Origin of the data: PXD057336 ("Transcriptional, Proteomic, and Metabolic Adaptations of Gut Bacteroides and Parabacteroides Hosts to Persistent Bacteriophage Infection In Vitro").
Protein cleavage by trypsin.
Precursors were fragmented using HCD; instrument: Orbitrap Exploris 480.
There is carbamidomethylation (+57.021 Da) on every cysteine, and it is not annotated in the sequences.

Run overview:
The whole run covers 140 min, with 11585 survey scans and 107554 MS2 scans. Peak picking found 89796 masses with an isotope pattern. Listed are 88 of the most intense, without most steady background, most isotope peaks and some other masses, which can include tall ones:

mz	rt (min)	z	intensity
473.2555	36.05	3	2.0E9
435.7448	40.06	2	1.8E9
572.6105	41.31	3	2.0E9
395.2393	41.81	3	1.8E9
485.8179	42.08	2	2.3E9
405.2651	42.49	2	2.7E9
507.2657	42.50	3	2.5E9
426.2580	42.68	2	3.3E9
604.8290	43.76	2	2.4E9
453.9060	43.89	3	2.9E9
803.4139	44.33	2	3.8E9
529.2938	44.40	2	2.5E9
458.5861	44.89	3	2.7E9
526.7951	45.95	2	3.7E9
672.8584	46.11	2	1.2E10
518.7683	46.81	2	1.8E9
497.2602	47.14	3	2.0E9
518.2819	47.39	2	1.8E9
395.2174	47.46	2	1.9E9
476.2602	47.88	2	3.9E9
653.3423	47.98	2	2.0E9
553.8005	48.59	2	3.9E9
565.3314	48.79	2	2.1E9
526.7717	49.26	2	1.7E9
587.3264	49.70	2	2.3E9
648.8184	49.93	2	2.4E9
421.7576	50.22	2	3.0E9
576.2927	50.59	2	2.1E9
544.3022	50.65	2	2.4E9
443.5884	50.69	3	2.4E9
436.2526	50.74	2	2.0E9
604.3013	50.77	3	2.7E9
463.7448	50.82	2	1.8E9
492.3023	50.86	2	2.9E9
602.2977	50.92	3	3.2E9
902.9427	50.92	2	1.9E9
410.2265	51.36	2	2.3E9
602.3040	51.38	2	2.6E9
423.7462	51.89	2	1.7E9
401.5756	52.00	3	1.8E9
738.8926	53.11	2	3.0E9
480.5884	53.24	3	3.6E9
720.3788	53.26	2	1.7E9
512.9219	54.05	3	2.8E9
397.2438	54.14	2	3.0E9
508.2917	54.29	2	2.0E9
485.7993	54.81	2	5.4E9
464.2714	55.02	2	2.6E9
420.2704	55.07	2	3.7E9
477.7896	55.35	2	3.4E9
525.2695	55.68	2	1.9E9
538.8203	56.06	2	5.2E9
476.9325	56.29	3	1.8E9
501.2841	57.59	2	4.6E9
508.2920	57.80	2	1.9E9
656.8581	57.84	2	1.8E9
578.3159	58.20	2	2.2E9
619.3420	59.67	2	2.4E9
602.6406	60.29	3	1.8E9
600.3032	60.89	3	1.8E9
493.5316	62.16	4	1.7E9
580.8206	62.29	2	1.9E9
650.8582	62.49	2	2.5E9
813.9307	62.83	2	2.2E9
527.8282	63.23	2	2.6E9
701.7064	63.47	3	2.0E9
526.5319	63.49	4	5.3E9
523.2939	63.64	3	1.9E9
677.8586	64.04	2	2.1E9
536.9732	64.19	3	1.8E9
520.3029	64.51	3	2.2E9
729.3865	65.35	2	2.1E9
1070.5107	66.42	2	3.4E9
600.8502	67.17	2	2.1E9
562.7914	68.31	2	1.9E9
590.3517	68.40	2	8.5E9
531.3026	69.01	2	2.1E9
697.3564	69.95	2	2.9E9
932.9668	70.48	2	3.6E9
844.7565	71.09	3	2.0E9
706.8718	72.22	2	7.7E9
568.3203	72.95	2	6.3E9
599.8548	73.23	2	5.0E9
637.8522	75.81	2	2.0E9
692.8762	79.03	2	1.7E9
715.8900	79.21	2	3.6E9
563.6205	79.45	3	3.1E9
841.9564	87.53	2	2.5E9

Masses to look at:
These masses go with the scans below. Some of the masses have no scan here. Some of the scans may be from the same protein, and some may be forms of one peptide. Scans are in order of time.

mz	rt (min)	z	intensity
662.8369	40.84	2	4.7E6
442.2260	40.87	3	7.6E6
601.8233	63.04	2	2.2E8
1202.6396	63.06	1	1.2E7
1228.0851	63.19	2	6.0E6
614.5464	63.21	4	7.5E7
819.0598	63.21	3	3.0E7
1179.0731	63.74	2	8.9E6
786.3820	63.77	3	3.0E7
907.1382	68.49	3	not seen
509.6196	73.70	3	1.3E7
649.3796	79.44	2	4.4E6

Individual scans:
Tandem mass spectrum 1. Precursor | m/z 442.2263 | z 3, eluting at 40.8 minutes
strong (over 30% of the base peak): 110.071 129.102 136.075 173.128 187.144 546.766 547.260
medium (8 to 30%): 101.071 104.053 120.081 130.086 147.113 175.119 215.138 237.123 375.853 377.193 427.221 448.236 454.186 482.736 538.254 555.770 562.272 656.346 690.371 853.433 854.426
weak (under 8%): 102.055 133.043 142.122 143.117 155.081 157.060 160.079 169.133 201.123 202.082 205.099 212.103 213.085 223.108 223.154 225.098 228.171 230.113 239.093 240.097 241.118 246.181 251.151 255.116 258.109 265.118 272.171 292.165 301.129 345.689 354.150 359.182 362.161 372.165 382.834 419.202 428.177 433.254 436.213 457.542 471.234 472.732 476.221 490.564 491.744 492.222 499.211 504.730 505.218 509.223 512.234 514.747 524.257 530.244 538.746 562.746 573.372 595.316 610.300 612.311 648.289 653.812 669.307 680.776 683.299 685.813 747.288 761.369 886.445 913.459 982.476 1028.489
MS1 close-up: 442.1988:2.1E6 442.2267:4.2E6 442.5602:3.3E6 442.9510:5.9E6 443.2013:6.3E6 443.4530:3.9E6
Best hit: TIQEYKNCLR
How sure: high, 99%
Protein: Pyridoxine 5'-phosphate synthase (pdxJ, A0A6N2XH73, Bacteroides intestinalis)
Ion assignments:
  101.07 imm. Q
  102.06 imm. E
  133.04 imm. C(cam)
  136.08 imm. Y
  175.12 y_1
  187.14 a_2
  215.14 b_2
  345.69 y_5^2
  427.22 y_6^2
  448.24 y_3
  482.74 y_7-H2O^2
  491.74 y_7^2
  546.77 y_8-H2O^2
  547.26 y_8-NH3^2
  555.77 y_8^2
  562.27 y_4
  612.31 y_9^2
  690.37 y_5
  853.43 y_6
  982.48 y_7

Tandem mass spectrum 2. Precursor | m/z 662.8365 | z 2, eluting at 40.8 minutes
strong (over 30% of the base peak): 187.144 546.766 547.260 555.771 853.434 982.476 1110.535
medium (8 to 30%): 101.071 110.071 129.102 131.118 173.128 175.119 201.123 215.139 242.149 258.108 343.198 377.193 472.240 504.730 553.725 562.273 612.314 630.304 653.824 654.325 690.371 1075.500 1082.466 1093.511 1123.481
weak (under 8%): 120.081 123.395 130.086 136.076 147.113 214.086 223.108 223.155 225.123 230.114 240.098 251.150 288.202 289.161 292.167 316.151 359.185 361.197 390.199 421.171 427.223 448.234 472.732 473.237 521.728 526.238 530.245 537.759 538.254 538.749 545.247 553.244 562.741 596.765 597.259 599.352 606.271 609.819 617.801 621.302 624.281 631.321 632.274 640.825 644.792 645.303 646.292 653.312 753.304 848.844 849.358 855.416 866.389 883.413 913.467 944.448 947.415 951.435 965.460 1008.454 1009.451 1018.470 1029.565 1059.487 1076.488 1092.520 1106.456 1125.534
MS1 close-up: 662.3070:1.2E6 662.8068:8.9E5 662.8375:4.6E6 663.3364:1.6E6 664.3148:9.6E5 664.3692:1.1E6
The same neutral mass as scan 1, in a different charge state and at about the same time. Shared peaks include that scan's y_3, y_4, y_5, y_6, y_6^2, y_7, y_8^2 and y_9^2.
Best hit: TIQEYKNCLR
How sure: high, 99%
Protein: Pyridoxine 5'-phosphate synthase (pdxJ, A0A6N2XH73, Bacteroides intestinalis)
Ion assignments:
  101.07 imm. Q
  136.08 imm. Y
  175.12 y_1
  187.14 a_2
  215.14 b_2
  230.11 int(QE-CO)
  240.10 int(QE-H2O)
  242.15 int(IQ)
  258.11 int(QE)
  288.20 y_2
  292.17 int(YK)
  343.20 b_3
  421.17 int(QEY)
  427.22 y_6^2
  448.23 y_3
  472.24 b_4
  545.25 y_4-NH3
  546.77 y_8-H2O^2
  547.26 y_8-NH3^2
  555.77 y_8^2
  562.27 y_4
  612.31 y_9^2
  654.33 precursor-NH3^2
  690.37 y_5
  853.43 y_6
  982.48 y_7
  1092.52 y_8-H2O
  1093.51 y_8-NH3
  1110.54 y_8

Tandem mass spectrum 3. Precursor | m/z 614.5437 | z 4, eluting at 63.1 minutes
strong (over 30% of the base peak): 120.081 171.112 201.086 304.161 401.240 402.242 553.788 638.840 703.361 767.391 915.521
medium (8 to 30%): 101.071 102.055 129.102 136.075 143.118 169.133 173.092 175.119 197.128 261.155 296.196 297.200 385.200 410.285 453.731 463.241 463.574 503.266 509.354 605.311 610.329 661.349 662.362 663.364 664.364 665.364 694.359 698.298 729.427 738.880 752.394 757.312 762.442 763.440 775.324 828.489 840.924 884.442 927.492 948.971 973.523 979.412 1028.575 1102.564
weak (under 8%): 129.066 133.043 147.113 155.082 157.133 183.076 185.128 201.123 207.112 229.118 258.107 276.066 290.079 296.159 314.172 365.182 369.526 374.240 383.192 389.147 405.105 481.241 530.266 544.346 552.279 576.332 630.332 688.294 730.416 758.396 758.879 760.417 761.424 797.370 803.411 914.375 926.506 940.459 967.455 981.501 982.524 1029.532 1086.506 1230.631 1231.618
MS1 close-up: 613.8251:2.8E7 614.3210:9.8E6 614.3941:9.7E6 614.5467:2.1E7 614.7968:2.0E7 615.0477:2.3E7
Best hit: VALDCESFGAEGITVHPRPDER
How sure: high, 99%
Protein: Pyridoxine 5'-phosphate synthase (pdxJ, A0A6N2XH73, Bacteroides intestinalis)
Ion assignments:
  101.07 int(GA-CO)
  102.06 imm. E
  120.08 imm. F
  129.07 int(GA)
  133.04 imm. C(cam)
  143.12 a_2
  157.13 int(AL-CO)
  171.11 b_2
  175.12 y_1
  185.13 int(AL)
  201.12 int(TV)
  229.12 int(LD)
  258.11 int(GAE)
  276.07 int(DC)
  290.08 int(CE)
  304.16 y_2
  369.53 y_9^3
  385.20 y_6^2
  389.15 int(LDC)
  405.11 int(DCE)
  453.73 y_7^2
  503.27 y_8^2
  553.79 y_9^2
  610.33 y_10^2
  630.33 y_11-NH3^2
  638.84 y_11^2
  688.29 b_6
  694.36 y_12-H2O^2
  703.36 y_12^2
  738.88 y_13^2
  757.31 b_7-H2O
  758.88 y_14-NH3^2
  767.39 y_14^2
  775.32 b_7
  840.92 y_15^2
  884.44 y_16^2
  979.41 b_9
Apparently also in the isolation window: EALSVNAGIINK [z=2] - y_1 147.11, b_2 201.09, y_2 261.16, b_3 314.17, y_3 374.24, y_5 544.35, y_7 729.43, y_8 828.49, y_9 915.52

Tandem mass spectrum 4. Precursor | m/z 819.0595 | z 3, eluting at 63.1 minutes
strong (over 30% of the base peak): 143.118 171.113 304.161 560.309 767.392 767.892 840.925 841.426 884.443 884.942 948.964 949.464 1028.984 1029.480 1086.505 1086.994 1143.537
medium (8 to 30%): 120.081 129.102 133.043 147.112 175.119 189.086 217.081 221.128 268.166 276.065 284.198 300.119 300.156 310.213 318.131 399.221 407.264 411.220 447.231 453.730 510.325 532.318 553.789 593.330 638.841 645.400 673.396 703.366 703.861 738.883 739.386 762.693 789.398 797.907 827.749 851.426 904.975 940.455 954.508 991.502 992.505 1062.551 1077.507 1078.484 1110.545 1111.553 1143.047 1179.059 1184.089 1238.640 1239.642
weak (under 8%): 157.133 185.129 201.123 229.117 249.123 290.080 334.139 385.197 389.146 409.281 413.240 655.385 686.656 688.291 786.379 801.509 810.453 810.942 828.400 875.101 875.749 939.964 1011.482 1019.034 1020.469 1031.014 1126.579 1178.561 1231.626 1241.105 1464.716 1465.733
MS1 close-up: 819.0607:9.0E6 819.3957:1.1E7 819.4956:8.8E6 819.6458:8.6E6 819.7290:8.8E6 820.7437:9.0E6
Same neutral mass as scan 3, in a different charge state and at about the same time. The peaks in common include that scan's y_7^2, y_9^2, y_11^2, y_12^2, y_13^2, y_14^2, y_15^2 and y_16^2.
Best hit: VALDCESFGAEGITVHPRPDER
How sure: high, 99%
Protein: Pyridoxine 5'-phosphate synthase (pdxJ, A0A6N2XH73, Bacteroides intestinalis)
Ion assignments:
  120.08 imm. F
  133.04 imm. C(cam)
  143.12 a_2
  171.11 b_2
  175.12 y_1
  284.20 b_3
  300.16 int(ALD)
  304.16 y_2
  385.20 y_6^2
  389.15 int(LDC)
  399.22 b_4
  453.73 y_7^2
  553.79 y_9^2
  638.84 y_11^2
  688.29 b_6
  703.37 y_12^2
  738.88 y_13^2
  739.39 y_13^2 M+1
  767.39 y_14^2
  767.89 y_14^2 M+1
  840.93 y_15^2
  841.43 y_15^2 M+1
  884.44 y_16^2
  884.94 y_16^2 M+1
  939.96 y_17-H2O^2
  940.46 y_17-NH3^2
  948.96 y_17^2
  949.46 y_17^2 M+1
  1020.47 y_18-NH3^2
  1028.98 y_18^2
  1029.48 y_18^2 M+1
  1086.51 y_19^2
  1143.05 y_20^2
  1178.56 y_21^2
  1179.06 y_21^2 M+1

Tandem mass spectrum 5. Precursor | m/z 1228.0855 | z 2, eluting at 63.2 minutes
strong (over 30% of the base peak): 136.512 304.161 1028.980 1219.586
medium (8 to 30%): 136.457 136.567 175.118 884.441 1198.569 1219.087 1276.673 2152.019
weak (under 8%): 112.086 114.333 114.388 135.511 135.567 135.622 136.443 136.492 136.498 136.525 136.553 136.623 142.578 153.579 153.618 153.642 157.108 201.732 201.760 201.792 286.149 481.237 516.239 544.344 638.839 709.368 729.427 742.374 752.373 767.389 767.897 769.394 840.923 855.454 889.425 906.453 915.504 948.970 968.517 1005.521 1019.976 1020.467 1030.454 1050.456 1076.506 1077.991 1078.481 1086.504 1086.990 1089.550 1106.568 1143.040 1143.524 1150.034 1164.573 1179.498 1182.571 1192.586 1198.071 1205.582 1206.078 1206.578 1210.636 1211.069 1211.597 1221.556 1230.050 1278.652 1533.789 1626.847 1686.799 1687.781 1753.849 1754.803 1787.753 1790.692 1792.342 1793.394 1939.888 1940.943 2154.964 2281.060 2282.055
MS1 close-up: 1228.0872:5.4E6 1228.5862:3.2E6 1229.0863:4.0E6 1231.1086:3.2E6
The same neutral mass as scan 4, in a different charge state and at about the same time. Shared peaks include that scan's y_11^2, y_14^2, y_15^2, y_16^2, y_17^2, y_18^2, y_19^2 and y_20^2.
Best hit: VALDCESFGAEGITVHPRPDER
How sure: high, 99%
Protein: Pyridoxine 5'-phosphate synthase (pdxJ, A0A6N2XH73, Bacteroides intestinalis)
Ion assignments:
  112.09 imm. R-NH3
  157.11 y_1-H2O
  175.12 y_1
  286.15 y_2-H2O
  304.16 y_2
  516.24 y_4
  638.84 y_11^2
  752.37 y_6-NH3
  767.39 y_14^2
  767.90 y_14^2 M+1
  769.39 y_6
  840.92 y_15^2
  884.44 y_16^2
  889.43 y_7-NH3
  906.45 y_7
  948.97 y_17^2
  1005.52 y_8
  1019.98 y_18-H2O^2
  1020.47 y_18-NH3^2
  1028.98 y_18^2
  1050.46 b_10
  1076.51 b_20^2
  1077.99 y_19-NH3^2
  1086.50 y_19^2
  1089.55 y_9-NH3
  1106.57 y_9
  1143.04 y_20^2
  1179.50 b_11
  1219.09 precursor-H2O^2
  1219.59 precursor-NH3^2
  1276.67 y_11
  1533.79 y_14
  1686.80 b_16
  2152.02 b_20
  2154.96 y_19-NH3
  2281.06 b_21
  2282.06 b_21 M+1

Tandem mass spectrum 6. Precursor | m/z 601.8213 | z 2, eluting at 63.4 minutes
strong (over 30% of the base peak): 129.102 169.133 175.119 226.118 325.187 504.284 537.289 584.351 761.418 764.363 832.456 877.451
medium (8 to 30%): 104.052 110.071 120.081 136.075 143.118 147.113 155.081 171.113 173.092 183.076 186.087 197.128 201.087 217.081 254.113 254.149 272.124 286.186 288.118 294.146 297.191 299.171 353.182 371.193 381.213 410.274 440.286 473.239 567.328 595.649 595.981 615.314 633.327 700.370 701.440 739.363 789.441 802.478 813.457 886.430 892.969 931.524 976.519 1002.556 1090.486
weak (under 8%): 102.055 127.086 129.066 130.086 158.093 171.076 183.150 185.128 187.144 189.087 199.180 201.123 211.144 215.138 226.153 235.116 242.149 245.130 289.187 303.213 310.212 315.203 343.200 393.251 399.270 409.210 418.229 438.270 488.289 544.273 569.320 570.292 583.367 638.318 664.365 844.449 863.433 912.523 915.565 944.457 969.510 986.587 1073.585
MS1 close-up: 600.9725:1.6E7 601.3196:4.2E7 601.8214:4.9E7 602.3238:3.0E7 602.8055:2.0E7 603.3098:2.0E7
Best hit: EAAVAPFVEAAK
How sure: high, 99%
Protein: Pyridoxine 5'-phosphate synthase (pdxJ, A0A6N2XH73, Bacteroides intestinalis)
Ion assignments:
  102.06 a_1
  120.08 imm. F
  129.10 y_1-H2O
  130.09 y_1-NH3
  147.11 y_1
  173.09 a_2
  183.08 b_2-H2O
  201.09 b_2
  201.12 y_2-NH3
  242.15 int(AAV)
  254.11 b_3-H2O
  272.12 b_3
  289.19 y_3
  353.18 b_4-H2O
  371.19 b_4
  381.21 y_7^2
  418.23 y_4
  473.24 int(PFVE)
  544.27 int(PFVEA)
  615.31 int(PFVEAA)
  664.37 y_6
  761.42 y_7
  832.46 y_8
  931.52 y_9
  1002.56 y_10
Apparently also in the isolation window: AGPVLMEPIM[+15.9949]K [z=2] - b_2 129.07, b_3 226.12, y_2 294.15, b_4 325.19, b_5 438.27, y_4 504.28, y_5 633.33, y_6 764.36, y_7 877.45, y_8 976.52

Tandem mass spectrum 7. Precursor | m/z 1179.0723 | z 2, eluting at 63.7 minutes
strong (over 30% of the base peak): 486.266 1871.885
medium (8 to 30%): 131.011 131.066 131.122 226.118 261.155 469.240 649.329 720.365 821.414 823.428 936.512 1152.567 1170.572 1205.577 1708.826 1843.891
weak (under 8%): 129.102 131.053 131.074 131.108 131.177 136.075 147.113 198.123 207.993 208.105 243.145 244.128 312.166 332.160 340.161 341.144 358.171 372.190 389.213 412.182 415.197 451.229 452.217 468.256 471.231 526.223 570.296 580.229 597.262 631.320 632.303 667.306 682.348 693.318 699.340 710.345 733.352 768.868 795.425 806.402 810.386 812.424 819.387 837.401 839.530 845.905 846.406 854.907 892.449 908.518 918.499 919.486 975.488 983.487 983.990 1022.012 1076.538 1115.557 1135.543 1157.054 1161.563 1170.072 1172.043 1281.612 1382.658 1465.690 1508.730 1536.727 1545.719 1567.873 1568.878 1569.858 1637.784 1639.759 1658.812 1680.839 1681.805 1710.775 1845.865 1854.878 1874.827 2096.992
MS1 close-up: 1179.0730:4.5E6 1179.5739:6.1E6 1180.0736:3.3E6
Best hit: AGADRVELYTEPYATAYPQNK
How sure: high, 99%
Protein: Pyridoxine 5'-phosphate synthase (pdxJ, A0A6N2XH73, Bacteroides intestinalis)
Ion assignments:
  129.10 y_1-H2O
  136.08 imm. Y
  147.11 y_1
  198.12 int(PQ-CO)
  226.12 int(PQ)
  243.15 y_2-H2O
  244.13 y_2-NH3
  261.16 y_2
  332.16 int(PYA)
  340.16 int(PQN)
  372.19 y_3-NH3
  389.21 y_3
  468.26 y_4-H2O
  469.24 y_4-NH3
  471.23 b_5
  486.27 y_4
  570.30 b_6
  632.30 y_5-NH3
  649.33 y_5
  667.31 int(PYATAY)
  699.34 b_7
  720.37 y_6
  733.35 b_13^2
  768.87 b_14^2
  810.39 b_15-H2O^2
  812.42 b_8
  819.39 b_15^2
  821.41 y_7
  845.91 b_16-H2O^2
  846.41 b_16-NH3^2
  854.91 b_16^2
  892.45 y_8
  975.49 b_9
  1022.01 y_17^2
  1076.54 b_10
  1135.54 y_10-NH3
  1152.57 y_10
  1170.07 precursor-H2O^2
  1170.57 precursor-NH3^2
  1205.58 b_11
  1281.61 y_11
  1382.66 y_12
  1465.69 b_13
  1508.73 a_14
  1536.73 b_14
  1545.72 y_13
  1637.78 b_15
  1658.81 y_14
  1708.83 b_16
  1843.89 a_17
  1871.89 b_17
  2096.99 b_19

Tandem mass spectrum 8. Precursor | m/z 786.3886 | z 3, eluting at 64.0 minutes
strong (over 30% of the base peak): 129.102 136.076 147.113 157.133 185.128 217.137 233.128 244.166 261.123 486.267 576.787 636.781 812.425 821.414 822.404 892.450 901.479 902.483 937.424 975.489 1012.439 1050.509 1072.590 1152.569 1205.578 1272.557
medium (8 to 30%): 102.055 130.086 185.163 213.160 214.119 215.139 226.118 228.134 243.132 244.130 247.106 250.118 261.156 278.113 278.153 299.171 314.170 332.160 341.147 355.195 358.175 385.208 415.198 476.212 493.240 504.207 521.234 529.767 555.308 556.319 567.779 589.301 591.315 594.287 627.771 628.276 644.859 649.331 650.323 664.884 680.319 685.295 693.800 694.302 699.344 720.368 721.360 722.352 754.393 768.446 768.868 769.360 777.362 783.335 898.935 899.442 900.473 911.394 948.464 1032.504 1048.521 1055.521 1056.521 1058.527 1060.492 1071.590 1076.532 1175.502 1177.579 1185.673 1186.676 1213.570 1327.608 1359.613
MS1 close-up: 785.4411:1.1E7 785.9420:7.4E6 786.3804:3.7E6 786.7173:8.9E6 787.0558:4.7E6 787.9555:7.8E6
The same neutral mass as scan 7, in a different charge state and at about the same time. The peaks in common include that scan's y_1, y_2, y_4, y_5, y_6, y_7, y_8 and y_10.
Best hit: AGADRVELYTEPYATAYPQNK
How sure: high, 99%
Protein: Pyridoxine 5'-phosphate synthase (pdxJ, A0A6N2XH73, Bacteroides intestinalis)
Ion assignments:
  102.06 imm. E
  129.10 y_1-H2O
  130.09 y_1-NH3
  136.08 imm. Y
  147.11 y_1
  244.13 y_2-NH3
  261.16 y_2
  332.16 int(PYA)
  486.27 y_4
  529.77 b_10-H2O^2
  567.78 y_10-H2O^2
  576.79 y_10^2
  594.29 b_11-H2O^2
  649.33 y_5
  699.34 b_7
  720.37 y_6
  768.87 b_14^2
  812.43 b_8
  821.41 y_7
  892.45 y_8
  975.49 b_9
  1055.52 y_9
  1056.52 y_9 M+1
  1058.53 b_10-H2O
  1076.53 b_10
  1152.57 y_10
  1177.58 a_11
  1205.58 b_11
Apparently also in the isolation window: ALNPYTQNDEFMK [z=2] - b_2 185.13, y_2 278.15, b_3 299.17, y_6 783.34, y_7 911.39, y_8 1012.44, y_9 1175.50, y_10 1272.56

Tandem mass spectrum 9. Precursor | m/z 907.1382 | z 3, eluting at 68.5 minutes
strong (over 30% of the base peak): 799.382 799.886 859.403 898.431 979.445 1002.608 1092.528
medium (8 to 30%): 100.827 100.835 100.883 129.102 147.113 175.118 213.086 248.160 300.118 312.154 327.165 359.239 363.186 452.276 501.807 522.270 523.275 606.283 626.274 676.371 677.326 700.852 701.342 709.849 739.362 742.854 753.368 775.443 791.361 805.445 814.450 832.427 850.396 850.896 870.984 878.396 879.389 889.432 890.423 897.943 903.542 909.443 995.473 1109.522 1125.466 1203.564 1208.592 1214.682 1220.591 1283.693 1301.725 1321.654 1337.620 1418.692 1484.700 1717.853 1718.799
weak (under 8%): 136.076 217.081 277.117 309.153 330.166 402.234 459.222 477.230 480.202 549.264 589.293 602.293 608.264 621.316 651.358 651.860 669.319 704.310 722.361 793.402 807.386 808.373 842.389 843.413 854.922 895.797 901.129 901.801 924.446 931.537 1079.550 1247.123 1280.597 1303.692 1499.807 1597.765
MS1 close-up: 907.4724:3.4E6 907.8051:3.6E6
Best hit: VKPHQVTLVPDSPTQLTSNAGWDTK
How sure: high, 99%
Protein: Pyridoxine 5'-phosphate synthase (pdxJ, A0A6N2XH73, Bacteroides intestinalis)
Ion assignments:
  129.10 y_1-H2O
  147.11 y_1
  213.09 int(PD)
  217.08 int(DT)
  248.16 y_2
  300.12 int(PDS)
  309.15 int(PTQ-H2O)
  312.15 int(VPD)
  327.17 int(PTQ)
  330.17 y_6-H2O^2
  363.19 y_3
  452.28 b_8^2
  501.81 b_9^2
  549.26 y_4
  602.29 y_11-NH3^2
  606.28 y_5
  626.27 int(PDSPTQ)
  651.36 b_12^2
  651.86 b_12^2 M+1
  677.33 y_6
  700.85 y_13-H2O^2
  701.34 y_13-NH3^2
  709.85 y_13^2
  753.37 y_14^2
  791.36 y_7
  805.45 b_15-H2O^2
  814.45 b_15^2
  850.40 y_16-H2O^2
  850.90 y_16-NH3^2
  859.40 y_16^2
  870.98 b_16^2
  878.40 y_8
  901.13 precursor-H2O^3
  903.54 b_8
  979.45 y_9
  1002.61 b_9
  1092.53 y_10
  1203.56 y_11-NH3
  1214.68 b_11
  1220.59 y_11
  1283.69 b_12-H2O
  1301.73 b_12
  1321.65 y_12
  1418.69 y_13
  1499.81 b_14

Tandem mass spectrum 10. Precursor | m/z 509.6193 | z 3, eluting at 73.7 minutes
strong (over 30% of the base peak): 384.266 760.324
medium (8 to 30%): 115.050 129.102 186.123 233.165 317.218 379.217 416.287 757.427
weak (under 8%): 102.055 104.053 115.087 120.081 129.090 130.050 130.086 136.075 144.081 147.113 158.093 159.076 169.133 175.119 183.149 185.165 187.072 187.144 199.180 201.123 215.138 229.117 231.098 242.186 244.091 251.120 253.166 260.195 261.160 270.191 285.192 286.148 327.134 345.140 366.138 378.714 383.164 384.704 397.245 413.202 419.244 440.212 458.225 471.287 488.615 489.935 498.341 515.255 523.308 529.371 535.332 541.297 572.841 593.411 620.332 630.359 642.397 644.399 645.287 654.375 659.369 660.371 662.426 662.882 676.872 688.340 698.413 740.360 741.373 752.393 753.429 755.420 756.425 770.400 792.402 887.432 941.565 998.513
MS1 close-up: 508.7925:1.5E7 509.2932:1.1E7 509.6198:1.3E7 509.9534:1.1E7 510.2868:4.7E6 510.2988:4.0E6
Best hit: [-17.0265]-QRDVYDLRPLLR
How sure: high, 99%
Protein: Pyridoxine 5'-phosphate synthase (pdxJ, A0A6N2XH73, Bacteroides intestinalis)
Ion assignments:
  136.08 imm. Y
  158.09 y_1-NH3
  175.12 y_1
  201.12 int(DL-CO)
  229.12 int(DL)
  270.19 y_2-H2O
  366.14 b_3-NH3
  383.16 b_3
  384.27 y_6^2
  498.34 y_4
  515.26 b_8^2
  523.31 y_8^2
  572.84 y_9^2
  620.33 b_10^2
  630.36 y_10^2
  645.29 b_5
  676.87 b_11^2
  760.32 b_6
Apparently also in the isolation window: GGETLKPSIDLVGKI [z=3] - b_2 115.05, b_3 244.09, y_2 260.20, y_3 317.22, b_4 345.14, y_4 416.29, b_5 458.23, y_5 529.37, y_6 644.40, b_8 770.40, y_9 941.57, b_10 998.51

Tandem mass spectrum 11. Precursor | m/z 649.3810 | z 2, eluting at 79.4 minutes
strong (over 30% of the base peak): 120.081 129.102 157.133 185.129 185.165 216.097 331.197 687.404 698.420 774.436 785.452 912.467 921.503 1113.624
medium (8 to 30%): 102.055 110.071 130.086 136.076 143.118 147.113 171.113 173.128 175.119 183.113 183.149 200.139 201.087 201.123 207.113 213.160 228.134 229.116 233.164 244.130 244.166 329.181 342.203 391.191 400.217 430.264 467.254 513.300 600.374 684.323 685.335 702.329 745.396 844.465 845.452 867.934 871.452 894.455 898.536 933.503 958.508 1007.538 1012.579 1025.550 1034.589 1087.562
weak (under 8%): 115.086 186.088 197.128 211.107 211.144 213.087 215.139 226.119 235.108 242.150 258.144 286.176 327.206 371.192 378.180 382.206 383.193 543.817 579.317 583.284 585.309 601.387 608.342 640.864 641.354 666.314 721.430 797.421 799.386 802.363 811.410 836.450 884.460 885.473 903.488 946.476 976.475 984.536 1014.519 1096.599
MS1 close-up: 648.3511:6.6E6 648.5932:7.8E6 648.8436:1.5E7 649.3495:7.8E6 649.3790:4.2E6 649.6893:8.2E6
Best hit: AITNLSPAELIR
How sure: fairly high, 90%
Protein: histidine kinase (EAJ06_23700, A0A4Q5GUZ0, Bacteroides intestinalis)
Ion assignments:
  102.06 imm. E
  157.13 a_2
  175.12 y_1
  185.13 b_2
  286.18 b_3
  329.18 int(ITN)
  382.21 b_4-H2O
  383.19 b_4-NH3
  400.22 b_4
  513.30 b_5
  640.86 precursor-NH3^2
  698.42 y_6
  785.45 y_7
  898.54 y_8
  1012.58 y_9
  1096.60 y_10-NH3
  1113.62 y_10
Apparently also in the isolation window: EVDKETPIIFSSGLVSPK [z=3] - y_1 147.11, b_2 229.12, y_2 244.17, y_3 331.20, y_4 430.26, y_6 600.37, y_7 687.40, b_6 702.33, y_8 774.44, b_7 799.39, b_8 912.47, y_9 921.50, b_9 1025.55, y_10 1034.59

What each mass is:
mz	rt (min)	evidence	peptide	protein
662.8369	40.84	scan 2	TIQEYKNCLR	pdxJ
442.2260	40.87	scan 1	TIQEYKNCLR	pdxJ
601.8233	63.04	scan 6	EAAVAPFVEAAK	pdxJ
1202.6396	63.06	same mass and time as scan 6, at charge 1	EAAVAPFVEAAK	pdxJ
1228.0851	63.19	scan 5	VALDCESFGAEGITVHPRPDER	pdxJ
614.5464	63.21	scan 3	VALDCESFGAEGITVHPRPDER	pdxJ
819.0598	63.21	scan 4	VALDCESFGAEGITVHPRPDER	pdxJ
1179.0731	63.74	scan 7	AGADRVELYTEPYATAYPQNK	pdxJ
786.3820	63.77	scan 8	AGADRVELYTEPYATAYPQNK	pdxJ
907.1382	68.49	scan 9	VKPHQVTLVPDSPTQLTSNAGWDTK	pdxJ
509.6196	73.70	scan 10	[-17.0265]-QRDVYDLRPLLR	pdxJ
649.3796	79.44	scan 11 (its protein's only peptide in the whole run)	AITNLSPAELIR	histidine kinase (A0A4Q5GUZ0) (rests on one peptide)

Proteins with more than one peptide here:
- Scans 1, 2, 3, 4, 5, 6, 7, 8, 9 and 10: 6 peptides of Pyridoxine 5'-phosphate synthase (pdxJ, A0A6N2XH73, Bacteroides intestinalis). These scans cover residues 53-74, 78-89, 109-133, 170-202 and 253-262 of its 262 residues.